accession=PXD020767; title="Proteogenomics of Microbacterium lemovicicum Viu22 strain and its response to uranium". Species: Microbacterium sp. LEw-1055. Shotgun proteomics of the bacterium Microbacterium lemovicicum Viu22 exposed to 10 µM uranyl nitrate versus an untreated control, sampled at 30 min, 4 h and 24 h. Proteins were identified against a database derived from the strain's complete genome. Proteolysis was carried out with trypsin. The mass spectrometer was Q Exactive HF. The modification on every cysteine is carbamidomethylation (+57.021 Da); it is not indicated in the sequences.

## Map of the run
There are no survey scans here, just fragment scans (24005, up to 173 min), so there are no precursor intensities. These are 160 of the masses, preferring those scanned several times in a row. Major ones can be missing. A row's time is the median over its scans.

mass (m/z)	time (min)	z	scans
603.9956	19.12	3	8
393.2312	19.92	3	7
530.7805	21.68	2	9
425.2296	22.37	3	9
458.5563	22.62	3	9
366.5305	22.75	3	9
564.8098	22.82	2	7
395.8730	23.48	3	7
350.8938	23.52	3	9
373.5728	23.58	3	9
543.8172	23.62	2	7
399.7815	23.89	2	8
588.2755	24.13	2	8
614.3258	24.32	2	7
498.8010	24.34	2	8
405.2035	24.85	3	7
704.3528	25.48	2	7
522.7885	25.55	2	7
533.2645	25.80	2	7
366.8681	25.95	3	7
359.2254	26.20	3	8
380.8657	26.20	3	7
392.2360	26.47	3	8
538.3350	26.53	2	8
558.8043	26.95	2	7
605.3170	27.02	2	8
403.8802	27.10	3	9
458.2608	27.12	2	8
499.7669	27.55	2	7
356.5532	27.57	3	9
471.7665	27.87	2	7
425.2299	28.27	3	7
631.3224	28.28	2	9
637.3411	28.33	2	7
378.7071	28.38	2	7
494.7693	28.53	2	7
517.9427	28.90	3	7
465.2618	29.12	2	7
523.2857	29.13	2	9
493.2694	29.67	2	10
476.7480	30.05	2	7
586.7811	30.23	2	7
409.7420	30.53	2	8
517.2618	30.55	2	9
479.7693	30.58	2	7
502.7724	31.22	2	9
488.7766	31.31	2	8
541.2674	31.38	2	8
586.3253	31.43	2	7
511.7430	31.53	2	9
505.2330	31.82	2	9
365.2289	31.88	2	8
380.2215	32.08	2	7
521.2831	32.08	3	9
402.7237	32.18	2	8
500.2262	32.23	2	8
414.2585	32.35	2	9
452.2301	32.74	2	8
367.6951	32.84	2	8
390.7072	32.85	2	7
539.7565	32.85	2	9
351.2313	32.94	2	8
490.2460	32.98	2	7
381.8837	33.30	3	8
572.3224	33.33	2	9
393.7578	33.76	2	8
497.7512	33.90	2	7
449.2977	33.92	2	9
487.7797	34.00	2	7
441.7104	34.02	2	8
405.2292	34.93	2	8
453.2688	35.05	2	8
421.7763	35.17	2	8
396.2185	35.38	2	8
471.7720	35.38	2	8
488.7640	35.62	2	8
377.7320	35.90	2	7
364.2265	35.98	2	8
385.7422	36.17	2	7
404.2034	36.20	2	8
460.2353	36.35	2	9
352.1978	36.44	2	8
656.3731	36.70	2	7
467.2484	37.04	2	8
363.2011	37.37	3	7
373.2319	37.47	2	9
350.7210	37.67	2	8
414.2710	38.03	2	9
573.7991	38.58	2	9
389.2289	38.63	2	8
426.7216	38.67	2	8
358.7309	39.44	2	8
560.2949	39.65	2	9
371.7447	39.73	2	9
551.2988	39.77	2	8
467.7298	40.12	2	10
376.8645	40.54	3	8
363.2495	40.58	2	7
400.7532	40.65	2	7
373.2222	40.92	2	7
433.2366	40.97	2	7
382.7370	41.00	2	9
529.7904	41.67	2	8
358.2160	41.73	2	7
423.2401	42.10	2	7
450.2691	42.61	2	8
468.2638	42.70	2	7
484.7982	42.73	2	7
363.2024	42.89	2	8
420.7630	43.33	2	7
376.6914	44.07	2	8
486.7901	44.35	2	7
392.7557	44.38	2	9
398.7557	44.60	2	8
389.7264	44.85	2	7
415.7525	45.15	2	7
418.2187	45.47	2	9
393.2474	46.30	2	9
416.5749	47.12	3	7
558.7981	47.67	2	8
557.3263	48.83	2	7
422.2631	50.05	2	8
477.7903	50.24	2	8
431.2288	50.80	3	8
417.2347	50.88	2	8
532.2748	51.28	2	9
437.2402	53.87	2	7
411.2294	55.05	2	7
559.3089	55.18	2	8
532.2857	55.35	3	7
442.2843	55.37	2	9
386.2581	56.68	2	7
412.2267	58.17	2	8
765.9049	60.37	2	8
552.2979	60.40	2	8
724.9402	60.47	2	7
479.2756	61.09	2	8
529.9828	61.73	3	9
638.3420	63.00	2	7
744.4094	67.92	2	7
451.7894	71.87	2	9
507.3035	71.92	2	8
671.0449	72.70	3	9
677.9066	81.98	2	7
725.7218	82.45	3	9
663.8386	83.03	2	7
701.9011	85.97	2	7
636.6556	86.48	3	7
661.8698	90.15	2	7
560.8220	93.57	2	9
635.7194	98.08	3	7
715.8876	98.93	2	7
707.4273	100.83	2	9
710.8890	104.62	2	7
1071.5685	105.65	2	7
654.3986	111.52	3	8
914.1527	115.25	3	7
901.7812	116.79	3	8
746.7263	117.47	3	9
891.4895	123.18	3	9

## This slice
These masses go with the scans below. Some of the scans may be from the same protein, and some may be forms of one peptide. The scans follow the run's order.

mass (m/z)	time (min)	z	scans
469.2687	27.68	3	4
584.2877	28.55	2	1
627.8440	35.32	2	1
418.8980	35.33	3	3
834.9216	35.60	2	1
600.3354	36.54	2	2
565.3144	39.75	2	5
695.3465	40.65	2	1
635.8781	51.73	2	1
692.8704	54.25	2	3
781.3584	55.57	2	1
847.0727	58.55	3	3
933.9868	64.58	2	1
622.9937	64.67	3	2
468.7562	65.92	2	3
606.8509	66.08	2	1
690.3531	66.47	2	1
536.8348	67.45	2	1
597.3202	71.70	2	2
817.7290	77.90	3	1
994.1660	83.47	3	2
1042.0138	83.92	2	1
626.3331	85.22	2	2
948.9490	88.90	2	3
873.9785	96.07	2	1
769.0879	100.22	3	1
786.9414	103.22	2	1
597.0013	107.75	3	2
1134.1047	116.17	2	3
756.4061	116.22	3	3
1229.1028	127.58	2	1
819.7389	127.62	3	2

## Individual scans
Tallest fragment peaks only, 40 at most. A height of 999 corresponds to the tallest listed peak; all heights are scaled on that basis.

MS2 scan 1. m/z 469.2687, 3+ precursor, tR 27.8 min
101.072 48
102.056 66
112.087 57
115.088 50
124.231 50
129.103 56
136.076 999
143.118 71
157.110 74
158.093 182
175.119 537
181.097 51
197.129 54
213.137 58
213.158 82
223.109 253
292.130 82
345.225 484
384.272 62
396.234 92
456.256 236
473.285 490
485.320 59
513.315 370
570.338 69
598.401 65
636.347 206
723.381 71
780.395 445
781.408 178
Interpreted peaks:
Q immonium 101.072
E immonium 102.056
R-NH3 immonium 112.087
Y immonium 136.076
y1-H2O+ 157.110
y1-NH3+ 158.093
y1+ 175.119
internal YQ 292.130
y3+ 345.225
b3+ 384.272
y4-NH3+ 456.256
y4+ 473.285
a4+ 485.320
b4+ 513.315
y5+ 636.347
y6+ 723.381
y7+ 780.395
Best match: RKVEIGSYQGIR
Confidence in the match: high, 99%

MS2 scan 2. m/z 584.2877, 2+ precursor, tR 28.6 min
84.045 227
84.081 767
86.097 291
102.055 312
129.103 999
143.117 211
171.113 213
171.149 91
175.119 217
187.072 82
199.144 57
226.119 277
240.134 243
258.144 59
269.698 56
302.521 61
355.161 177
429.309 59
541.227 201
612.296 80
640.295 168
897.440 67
Interpreted peaks: none made
Best match: no reliable match

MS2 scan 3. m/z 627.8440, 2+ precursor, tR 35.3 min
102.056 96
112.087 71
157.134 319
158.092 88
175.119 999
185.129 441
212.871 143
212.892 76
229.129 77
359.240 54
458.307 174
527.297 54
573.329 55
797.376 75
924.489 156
Interpreted peaks:
E immonium 102.056
R-NH3 immonium 112.087
a2+ 157.134
y1-NH3+ 158.092
y1+ 175.119
b2+ 185.129
y2-NH3+ 229.129
y3+ 359.240
y4+ 458.307
y5+ 573.329
b7+ 797.376
y8-NH3+ 924.489
Best match: LAEPDRDVLAR
Confidence in the match: high, 99%

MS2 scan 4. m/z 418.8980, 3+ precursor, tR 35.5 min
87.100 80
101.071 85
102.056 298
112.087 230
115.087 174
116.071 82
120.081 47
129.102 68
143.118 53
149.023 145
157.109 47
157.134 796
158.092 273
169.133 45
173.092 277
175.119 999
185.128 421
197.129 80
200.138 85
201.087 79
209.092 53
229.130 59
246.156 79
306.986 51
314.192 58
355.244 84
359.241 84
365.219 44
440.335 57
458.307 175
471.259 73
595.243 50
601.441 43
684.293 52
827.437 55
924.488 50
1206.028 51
Same neutral mass as scan 3, in a different charge state and at about the same time. The peaks in common include that scan's b2+, y1+, y3+ and y4+.
Interpreted peaks:
E immonium 102.056
R-NH3 immonium 112.087
y1-H2O+ 157.109
a2+ 157.134
y1-NH3+ 158.092
internal AE-CO 173.092
y1+ 175.119
b2+ 185.128
internal AE 201.087
y2-NH3+ 229.130
y2+ 246.156
y3+ 359.241
y6++ 365.219
y4+ 458.307
y8++ 471.259
y7-NH3+ 827.437
y8-NH3+ 924.488
Best match: LAEPDRDVLAR
Confidence in the match: high, 99%

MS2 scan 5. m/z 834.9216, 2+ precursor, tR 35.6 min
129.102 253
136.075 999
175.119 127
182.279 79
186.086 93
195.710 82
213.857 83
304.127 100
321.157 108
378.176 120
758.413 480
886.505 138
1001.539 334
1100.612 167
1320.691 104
Interpreted peaks:
Y immonium 136.075
y1+ 175.119
b3+ 186.086
y8+ 758.413
y9+ 886.505
y10+ 1001.539
y11+ 1100.612
y13+ 1320.691
Best match: GGAYGYVDKGPTGATVR
Confidence in the match: fairly high, 90%

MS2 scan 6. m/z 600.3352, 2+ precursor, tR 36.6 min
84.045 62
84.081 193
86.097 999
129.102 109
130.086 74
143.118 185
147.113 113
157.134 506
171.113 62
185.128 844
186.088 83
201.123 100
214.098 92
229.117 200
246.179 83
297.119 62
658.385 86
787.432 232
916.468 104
Interpreted peaks:
E-H2O immonium 84.045
K-NH3 immonium 84.081
L/I immonium 86.097
y1-H2O+ 129.102
y1-NH3+ 130.086
internal AV-CO 143.118
y1+ 147.113
a2+ 157.134
internal AV 171.113
b2+ 185.128
internal GQ 186.088
internal VE-CO 201.123
internal VE 229.117
y2+ 246.179
y6+ 658.385
y7+ 787.432
y8+ 916.468
Best match: LAVEEGQQVVK
Confidence in the match: high, 99%

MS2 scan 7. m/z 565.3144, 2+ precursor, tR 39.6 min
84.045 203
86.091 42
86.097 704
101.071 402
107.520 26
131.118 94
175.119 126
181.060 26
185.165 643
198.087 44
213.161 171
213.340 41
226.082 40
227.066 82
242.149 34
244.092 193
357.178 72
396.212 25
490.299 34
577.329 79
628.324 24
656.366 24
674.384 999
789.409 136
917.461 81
Interpreted peaks:
Q-NH3 immonium 84.045
L/I immonium 86.097
Q immonium 101.071
y1+ 175.119
a2+ 185.165
b2+ 213.161
internal LQ 242.149
internal QD 244.092
internal LQD 357.178
y4+ 490.299
y5+ 577.329
y6+ 674.384
y7+ 789.409
y8+ 917.461
Best match: VLQDPSTTLR
Confidence in the match: high, 99%

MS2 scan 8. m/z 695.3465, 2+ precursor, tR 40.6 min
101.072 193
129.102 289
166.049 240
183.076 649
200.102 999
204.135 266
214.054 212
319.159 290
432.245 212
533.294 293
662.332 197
Interpreted peaks:
Q immonium 101.072
y1-H2O+ 129.102
b2-NH3+ 183.076
b2+ 200.102
y2+ 204.135
y3+ 319.159
y4+ 432.245
y5+ 533.294
y6+ 662.332
Best match: AQQGETLETLDGK
Confidence in the match: high, 99%

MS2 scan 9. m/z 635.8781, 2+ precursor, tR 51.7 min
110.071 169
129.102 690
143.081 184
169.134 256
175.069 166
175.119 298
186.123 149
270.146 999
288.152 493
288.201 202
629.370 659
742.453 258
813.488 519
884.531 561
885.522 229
Interpreted peaks:
y1-H2O+ 129.102
internal AA 143.081
b2+ 175.069
b3-H2O+ 270.146
b3+ 288.152
y6+ 629.370
y7+ 742.453
y8+ 813.488
y9+ 884.531
Best match: SSLVAAISAARPK
Confidence in the match: high, 99%

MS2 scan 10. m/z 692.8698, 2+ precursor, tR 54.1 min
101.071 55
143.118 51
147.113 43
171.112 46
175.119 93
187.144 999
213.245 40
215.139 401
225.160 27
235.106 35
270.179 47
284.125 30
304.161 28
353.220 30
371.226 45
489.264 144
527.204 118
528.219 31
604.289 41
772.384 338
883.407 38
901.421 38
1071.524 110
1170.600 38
Interpreted peaks:
internal GL-CO 143.118
y1+ 147.113
internal GL 171.112
a2+ 187.144
b2+ 215.139
internal IVG 270.179
internal PAD 284.125
b4-H2O+ 353.220
b4+ 371.226
y5+ 489.264
internal PADGGE 527.204
y6+ 604.289
y8+ 772.384
y9-H2O+ 883.407
y9+ 901.421
y11+ 1071.524
y12+ 1170.600
Best match: TIVGLEPADGGEVK
Confidence in the match: high, 99%

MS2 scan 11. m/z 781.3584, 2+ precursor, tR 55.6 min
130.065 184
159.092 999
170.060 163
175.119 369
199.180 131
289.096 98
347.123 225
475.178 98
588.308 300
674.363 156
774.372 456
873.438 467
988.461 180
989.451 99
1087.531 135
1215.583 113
Interpreted peaks:
W immonium 159.092
y1+ 175.119
internal CQ 289.096
b2+ 347.123
b3+ 475.178
y6+ 588.308
y8+ 774.372
y9+ 873.438
y10+ 988.461
y11+ 1087.531
y12+ 1215.583
Best match: WCQVDVGEAEGGVR
Confidence in the match: high, 99%

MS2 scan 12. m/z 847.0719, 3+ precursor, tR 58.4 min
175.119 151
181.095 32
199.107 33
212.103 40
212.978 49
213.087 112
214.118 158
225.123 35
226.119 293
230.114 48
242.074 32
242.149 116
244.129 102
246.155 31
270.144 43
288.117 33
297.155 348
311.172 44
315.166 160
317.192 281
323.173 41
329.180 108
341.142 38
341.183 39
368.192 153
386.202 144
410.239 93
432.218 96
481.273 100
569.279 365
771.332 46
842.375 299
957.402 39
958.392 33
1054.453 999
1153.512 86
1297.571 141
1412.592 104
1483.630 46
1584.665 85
Interpreted peaks:
y1+ 175.119
internal QT-H2O 212.103
internal PD 213.087
b3+ 214.118
internal AAT-H2O 226.119
internal QT 230.114
internal LQ 242.149
internal AAT 244.129
y2+ 246.155
internal TAD 288.117
b4-H2O+ 297.155
internal LQS-H2O 311.172
b4+ 315.166
y3+ 317.192
internal LQS 329.180
internal GSVP 341.183
b5-H2O+ 368.192
b5+ 386.202
y4+ 432.218
b6-H2O+ 481.273
y5+ 569.279
y7+ 771.332
y8+ 842.375
y9+ 957.402
y10+ 1054.453
y11+ 1153.512
y13+ 1297.571
y14+ 1412.592
y15+ 1483.630
y16+ 1584.665
Best match: AAATALQSLQTADGSVPDASDHDAAR
Confidence in the match: high, 99%

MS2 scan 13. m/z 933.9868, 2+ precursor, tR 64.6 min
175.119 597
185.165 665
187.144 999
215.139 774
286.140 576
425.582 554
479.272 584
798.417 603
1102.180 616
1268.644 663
Interpreted peaks:
y1+ 175.119
a2+ 187.144
b2+ 215.139
internal VDA 286.140
y8+ 798.417
y13+ 1268.644
Best match: TIVDAVNAGDLATATAAHR
Confidence in the match: low, 60%

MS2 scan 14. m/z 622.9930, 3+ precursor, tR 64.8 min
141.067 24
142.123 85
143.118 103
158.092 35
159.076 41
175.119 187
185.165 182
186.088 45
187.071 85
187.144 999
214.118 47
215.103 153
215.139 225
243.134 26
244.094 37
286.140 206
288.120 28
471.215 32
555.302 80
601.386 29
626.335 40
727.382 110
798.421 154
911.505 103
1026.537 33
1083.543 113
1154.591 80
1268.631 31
Interpreted peaks:
y1-NH3+ 158.092
internal DA-CO 159.076
y1+ 175.119
internal NA 186.088
internal DA 187.071
a2+ 187.144
internal VN 214.118
internal VD 215.103
b2+ 215.139
internal AGD 244.094
internal VDA 286.140
y5+ 555.302
y6+ 626.335
y7+ 727.382
y8+ 798.421
y9+ 911.505
y10+ 1026.537
y11+ 1083.543
y12+ 1154.591
y13+ 1268.631
Best match: TIVDAVNAGDLATATAAHR
Confidence in the match: high, 99%

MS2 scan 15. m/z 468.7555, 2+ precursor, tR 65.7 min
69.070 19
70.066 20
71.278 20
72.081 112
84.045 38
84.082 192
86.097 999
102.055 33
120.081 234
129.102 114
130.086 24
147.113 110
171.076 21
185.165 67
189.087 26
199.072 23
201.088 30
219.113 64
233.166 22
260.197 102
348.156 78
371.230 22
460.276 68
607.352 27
Interpreted peaks:
E-H2O immonium 84.045
K-NH3 immonium 84.082
L/I immonium 86.097
a1+ 102.055
F immonium 120.081
y1-H2O+ 129.102
y1-NH3+ 130.086
y1+ 147.113
a2+ 189.087
b2-H2O+ 199.072
internal AE 201.088
internal FA 219.113
y2+ 260.197
internal FAE 348.156
y3-H2O+ 371.230
y4+ 460.276
y5+ 607.352
Best match: ESIFAEIK
Confidence in the match: high, 99%

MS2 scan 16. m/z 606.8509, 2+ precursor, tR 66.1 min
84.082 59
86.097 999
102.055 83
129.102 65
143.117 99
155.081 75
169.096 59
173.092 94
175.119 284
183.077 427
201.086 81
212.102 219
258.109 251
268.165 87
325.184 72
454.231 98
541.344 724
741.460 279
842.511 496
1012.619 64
Interpreted peaks:
L/I immonium 86.097
a1+ 102.055
internal PA 169.096
a2+ 173.092
y1+ 175.119
b2-H2O+ 183.077
b2+ 201.086
b3+ 258.109
internal PAV 268.165
b5-H2O+ 454.231
y5+ 541.344
y7+ 741.460
y8+ 842.511
y10+ 1012.619
Best match: EAGLTSIPAVVR
Confidence in the match: high, 99%

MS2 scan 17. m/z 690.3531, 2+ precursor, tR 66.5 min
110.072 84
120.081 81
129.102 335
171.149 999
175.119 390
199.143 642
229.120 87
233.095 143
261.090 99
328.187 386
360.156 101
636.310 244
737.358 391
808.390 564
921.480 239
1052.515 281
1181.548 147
Interpreted peaks:
F immonium 120.081
a2+ 171.149
y1+ 175.119
b2+ 199.143
internal VE 229.120
internal EM-CO 233.095
internal EM 261.090
b3+ 328.187
internal VEM 360.156
y5+ 636.310
y6+ 737.358
y7+ 808.390
y8+ 921.480
y9+ 1052.515
Best match: VVEMLATGEFQR
Confidence in the match: high, 99%

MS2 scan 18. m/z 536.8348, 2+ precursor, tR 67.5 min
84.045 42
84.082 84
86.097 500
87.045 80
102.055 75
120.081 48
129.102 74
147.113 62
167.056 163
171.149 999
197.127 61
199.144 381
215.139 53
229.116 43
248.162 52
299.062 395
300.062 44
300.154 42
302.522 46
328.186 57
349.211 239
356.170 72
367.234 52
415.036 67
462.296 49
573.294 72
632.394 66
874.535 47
Interpreted peaks:
E-H2O immonium 84.045
K-NH3 immonium 84.082
L/I immonium 86.097
E immonium 102.055
y1-H2O+ 129.102
y1+ 147.113
a2+ 171.149
internal IT-H2O 197.127
b2+ 199.144
internal IT 215.139
y2+ 248.162
internal ELG 300.154
b3+ 328.186
y3+ 349.211
y4+ 462.296
y6+ 632.394
y8+ 874.535
Best match: VVELGLITTK
Confidence in the match: high, 99%

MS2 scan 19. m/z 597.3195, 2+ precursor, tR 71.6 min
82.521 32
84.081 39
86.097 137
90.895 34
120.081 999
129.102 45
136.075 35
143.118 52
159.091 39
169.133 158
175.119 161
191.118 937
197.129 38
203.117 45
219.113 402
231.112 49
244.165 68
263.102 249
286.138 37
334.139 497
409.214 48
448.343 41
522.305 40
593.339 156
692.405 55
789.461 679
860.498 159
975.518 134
Interpreted peaks:
L/I immonium 86.097
F immonium 120.081
Y immonium 136.075
internal PV-CO 169.133
y1+ 175.119
a2+ 191.118
internal PV 197.129
b2+ 219.113
internal FD 263.102
b3+ 334.139
y4+ 522.305
y5+ 593.339
y6+ 692.405
y7+ 789.461
y8+ 860.498
y9+ 975.518
Best match: AFDAPVALAYR
Confidence in the match: high, 99%

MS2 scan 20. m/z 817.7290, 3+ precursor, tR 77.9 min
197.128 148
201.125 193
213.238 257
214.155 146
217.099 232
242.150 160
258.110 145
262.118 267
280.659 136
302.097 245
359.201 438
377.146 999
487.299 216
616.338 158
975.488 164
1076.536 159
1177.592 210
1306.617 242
Interpreted peaks:
internal IQ-CO 214.155
internal IQ 242.150
b2+ 262.118
internal GDE 302.097
y3+ 359.201
b3+ 377.146
y4+ 487.299
y5+ 616.338
y8+ 975.488
y9+ 1076.536
y10+ 1177.592
y11+ 1306.617
Best match: FNDIQIGDEIETTEMVEKPRS
Confidence in the match: fairly high, 90%

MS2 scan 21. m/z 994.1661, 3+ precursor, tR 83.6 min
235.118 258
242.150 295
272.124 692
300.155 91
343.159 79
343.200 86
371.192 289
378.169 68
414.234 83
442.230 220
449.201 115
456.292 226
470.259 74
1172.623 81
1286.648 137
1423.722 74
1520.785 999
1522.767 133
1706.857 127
Interpreted peaks:
internal PH 235.118
b3+ 242.150
internal AEA 272.124
internal VAE 300.155
b4+ 371.192
a5+ 414.234
b5+ 442.230
internal DVYA 449.201
y4+ 456.292
y12+ 1172.623
y14+ 1423.722
y15+ 1520.785
y16+ 1706.857
Best match: AVAEAVEGVDVYAWPHNETSTGVAAPIAR
Confidence in the match: fairly high, 90%

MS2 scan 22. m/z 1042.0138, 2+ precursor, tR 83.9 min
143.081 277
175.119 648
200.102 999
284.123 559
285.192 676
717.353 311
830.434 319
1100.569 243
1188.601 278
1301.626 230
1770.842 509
Interpreted peaks:
b2+ 143.081
y1+ 175.119
b3+ 200.102
internal PAD 284.123
y6+ 717.353
y7+ 830.434
y10+ 1100.569
y16+ 1770.842
Best match: AAGLPADWNSGNVIAEQVDR
Confidence in the match: fairly high, 90%

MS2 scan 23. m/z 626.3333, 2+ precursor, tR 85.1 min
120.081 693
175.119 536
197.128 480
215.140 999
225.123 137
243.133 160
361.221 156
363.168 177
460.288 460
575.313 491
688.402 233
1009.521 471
Interpreted peaks:
F immonium 120.081
y1+ 175.119
a2+ 215.140
b2-H2O+ 225.123
b2+ 243.133
y3+ 361.221
y4+ 460.288
y5+ 575.313
y6+ 688.402
y9+ 1009.521
Best match: ELSSFLDVSVR
Confidence in the match: high, 99%

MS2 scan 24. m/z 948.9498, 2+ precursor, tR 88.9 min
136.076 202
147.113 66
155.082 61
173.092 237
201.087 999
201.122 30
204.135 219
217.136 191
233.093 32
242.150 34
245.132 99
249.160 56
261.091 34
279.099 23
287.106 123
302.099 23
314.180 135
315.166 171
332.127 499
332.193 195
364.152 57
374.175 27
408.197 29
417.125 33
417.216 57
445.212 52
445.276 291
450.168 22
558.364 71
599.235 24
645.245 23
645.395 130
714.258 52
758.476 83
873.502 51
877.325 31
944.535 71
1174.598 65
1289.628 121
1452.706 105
Interpreted peaks:
Y immonium 136.076
y1+ 147.113
a2+ 173.092
b2+ 201.087
internal LS 201.122
y2+ 204.135
internal ML-CO 217.136
internal EM-CO 233.093
internal IQ 242.150
internal ML 245.132
internal EM 261.091
internal YD 279.099
internal DDA 302.099
y3-H2O+ 314.180
y3-NH3+ 315.166
b3+ 332.127
y3+ 332.193
internal EML 374.175
internal MLY 408.197
internal DDDA 417.125
a4+ 417.216
b4+ 445.212
y4+ 445.276
y5+ 558.364
y6+ 645.395
y7+ 758.476
y8+ 873.502
y9+ 944.535
y11+ 1174.598
y12+ 1289.628
Best match: AEMLYDDDADLSIIQGK
Confidence in the match: high, 99%

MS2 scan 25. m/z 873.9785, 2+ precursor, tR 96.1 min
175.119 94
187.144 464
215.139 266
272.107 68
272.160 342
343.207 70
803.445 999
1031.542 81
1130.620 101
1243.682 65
Interpreted peaks:
y1+ 175.119
a2+ 187.144
b2+ 215.139
b3+ 272.160
y3+ 343.207
y7+ 803.445
y9+ 1031.542
y10+ 1130.620
y11+ 1243.682
Best match: TLGMTIVIDPYTVPAR
Confidence in the match: high, 99%

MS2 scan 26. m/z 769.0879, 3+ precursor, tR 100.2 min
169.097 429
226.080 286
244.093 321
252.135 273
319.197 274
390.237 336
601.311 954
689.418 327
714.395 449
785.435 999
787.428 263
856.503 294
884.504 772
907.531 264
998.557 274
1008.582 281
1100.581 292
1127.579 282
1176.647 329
Interpreted peaks: none made
Best match: unknown
Some peaks fit a peptide that may have been co-isolated: RMLAELAVNEPATFASLVATAK, charge 3, m/z 768.42; its peaks: y3+ 319.197, y4+ 390.237, b5+ 601.311, y7+ 689.418, b6+ 714.395, b7+ 785.435, b8+ 884.504, y9+ 907.531

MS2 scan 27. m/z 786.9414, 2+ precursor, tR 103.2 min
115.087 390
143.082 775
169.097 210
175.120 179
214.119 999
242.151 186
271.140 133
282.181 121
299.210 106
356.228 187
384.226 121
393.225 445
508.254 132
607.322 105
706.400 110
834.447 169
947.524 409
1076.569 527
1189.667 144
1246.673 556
Interpreted peaks:
a2+ 115.087
b2+ 143.082
y1+ 175.120
b3+ 214.119
internal LQ 242.151
a5+ 356.228
b5+ 384.226
y3+ 393.225
y4+ 508.254
y5+ 607.322
y6+ 706.400
y7+ 834.447
y8+ 947.524
y9+ 1076.569
y10+ 1189.667
y11+ 1246.673
Best match: AAALGIELQVVDFAR
Confidence in the match: high, 99%

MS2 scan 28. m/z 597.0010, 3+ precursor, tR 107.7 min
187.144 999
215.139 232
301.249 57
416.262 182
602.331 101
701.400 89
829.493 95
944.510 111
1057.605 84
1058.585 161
Interpreted peaks:
a2+ 187.144
b2+ 215.139
y4+ 416.262
y6+ 602.331
y7+ 701.400
y8+ 829.493
y9+ 944.510
y10+ 1057.605
Best match: TLVSSMIIDKVADALGR
Confidence in the match: fairly high, 90%

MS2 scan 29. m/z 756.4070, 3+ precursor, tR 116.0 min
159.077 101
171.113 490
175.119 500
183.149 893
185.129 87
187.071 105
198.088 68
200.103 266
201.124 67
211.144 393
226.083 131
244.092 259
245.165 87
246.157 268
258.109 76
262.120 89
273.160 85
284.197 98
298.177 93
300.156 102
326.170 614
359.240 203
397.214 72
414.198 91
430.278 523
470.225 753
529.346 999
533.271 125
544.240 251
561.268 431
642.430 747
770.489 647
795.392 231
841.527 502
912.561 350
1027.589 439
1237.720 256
Interpreted peaks:
internal DA-CO 159.077
b2+ 171.113
y1+ 175.119
internal PI-CO 183.149
internal AL 185.129
internal DA 187.071
internal AQ 200.103
internal IS 201.124
internal PI 211.144
internal EN-H2O 226.083
internal EN 244.092
y2+ 246.157
internal DAA 258.109
internal NF 262.120
internal IVA 284.197
internal PIS 298.177
b3+ 300.156
internal DPL 326.170
y3+ 359.240
b4+ 414.198
y4+ 430.278
internal PISGD 470.225
y5+ 529.346
a5+ 533.271
b5-NH3+ 544.240
b5+ 561.268
y6+ 642.430
y7+ 770.489
y8+ 841.527
y9+ 912.561
y10+ 1027.589
y12+ 1237.720
Best match: AVENFPISGDPLDAAQIVALAR
Confidence in the match: high, 99%

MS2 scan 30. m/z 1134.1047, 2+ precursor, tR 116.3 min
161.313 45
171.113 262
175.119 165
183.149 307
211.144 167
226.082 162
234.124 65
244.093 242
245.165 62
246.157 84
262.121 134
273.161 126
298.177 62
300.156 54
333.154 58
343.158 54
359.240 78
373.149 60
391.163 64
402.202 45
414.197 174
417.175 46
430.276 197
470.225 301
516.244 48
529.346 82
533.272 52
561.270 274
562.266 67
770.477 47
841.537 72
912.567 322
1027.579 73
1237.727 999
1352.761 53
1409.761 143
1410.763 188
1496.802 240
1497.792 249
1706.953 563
The same neutral mass as scan 29, at another charge and at about the same time. The peaks in common include that scan's y3+, y4+, y5+, y7+, y8+, y9+, y10+ and y12+.
Interpreted peaks:
b2+ 171.113
y1+ 175.119
internal PI-CO 183.149
internal PI 211.144
internal EN-H2O 226.082
internal NF-CO 234.124
internal EN 244.093
y2+ 246.157
internal NF 262.121
internal PIS 298.177
b3+ 300.156
internal VEN 343.158
y3+ 359.240
internal ENF-H2O 373.149
internal ENF 391.163
b4+ 414.197
y4+ 430.276
internal PISGD 470.225
y5+ 529.346
a5+ 533.272
b5+ 561.270
y7+ 770.477
y8+ 841.537
y9+ 912.567
y10+ 1027.579
y12+ 1237.727
y13+ 1352.761
y14+ 1409.761
y14+ M+1 1410.763
y15+ 1496.802
y17+ 1706.953
Best match: AVENFPISGDPLDAAQIVALAR
Confidence in the match: high, 99%

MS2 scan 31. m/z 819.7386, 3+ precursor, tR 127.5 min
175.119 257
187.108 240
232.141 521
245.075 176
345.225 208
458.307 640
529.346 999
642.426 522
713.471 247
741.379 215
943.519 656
Interpreted peaks:
y1+ 175.119
internal VS 187.108
y2+ 232.141
internal ED 245.075
y3+ 345.225
y4+ 458.307
y5+ 529.346
y6+ 642.426
y7+ 713.471
b8+ 741.379
y9+ 943.519
Best match: GVAGEDLVSDDELDVDDAIALLGR
Confidence in the match: fairly high, 90%

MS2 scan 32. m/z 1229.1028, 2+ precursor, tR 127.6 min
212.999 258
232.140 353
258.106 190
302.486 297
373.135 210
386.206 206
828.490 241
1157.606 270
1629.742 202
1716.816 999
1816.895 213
Interpreted peaks:
y2+ 232.140
internal AGE 258.106
internal AGED 373.135
y8+ 828.490
y11+ 1157.606
y16+ 1716.816
Best match: GVAGEDLVSDDELDVDDAIALLGR
Confidence in the match: low, 60%

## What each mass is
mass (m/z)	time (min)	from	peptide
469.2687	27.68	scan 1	RKVEIGSYQGIR
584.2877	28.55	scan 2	unknown
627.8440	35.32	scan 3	LAEPDRDVLAR
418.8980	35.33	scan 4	LAEPDRDVLAR
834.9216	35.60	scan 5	GGAYGYVDKGPTGATVR
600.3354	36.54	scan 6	LAVEEGQQVVK
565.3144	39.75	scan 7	VLQDPSTTLR
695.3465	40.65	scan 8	AQQGETLETLDGK
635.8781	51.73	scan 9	SSLVAAISAARPK
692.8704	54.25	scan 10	TIVGLEPADGGEVK
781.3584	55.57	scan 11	WCQVDVGEAEGGVR
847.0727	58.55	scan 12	AAATALQSLQTADGSVPDASDHDAAR
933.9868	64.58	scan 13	TIVDAVNAGDLATATAAHR (uncertain)
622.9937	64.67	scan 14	TIVDAVNAGDLATATAAHR
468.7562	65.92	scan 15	ESIFAEIK
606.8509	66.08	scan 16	EAGLTSIPAVVR
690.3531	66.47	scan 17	VVEMLATGEFQR
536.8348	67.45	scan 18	VVELGLITTK
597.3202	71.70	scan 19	AFDAPVALAYR
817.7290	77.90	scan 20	FNDIQIGDEIETTEMVEKPRS
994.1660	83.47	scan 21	AVAEAVEGVDVYAWPHNETSTGVAAPIAR
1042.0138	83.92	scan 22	AAGLPADWNSGNVIAEQVDR
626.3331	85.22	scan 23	ELSSFLDVSVR
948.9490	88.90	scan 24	AEMLYDDDADLSIIQGK
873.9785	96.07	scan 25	TLGMTIVIDPYTVPAR
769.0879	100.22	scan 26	unknown
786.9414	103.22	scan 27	AAALGIELQVVDFAR
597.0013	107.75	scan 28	TLVSSMIIDKVADALGR
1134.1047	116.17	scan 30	AVENFPISGDPLDAAQIVALAR
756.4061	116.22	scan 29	AVENFPISGDPLDAAQIVALAR
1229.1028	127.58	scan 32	GVAGEDLVSDDELDVDDAIALLGR (uncertain)
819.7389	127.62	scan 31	GVAGEDLVSDDELDVDDAIALLGR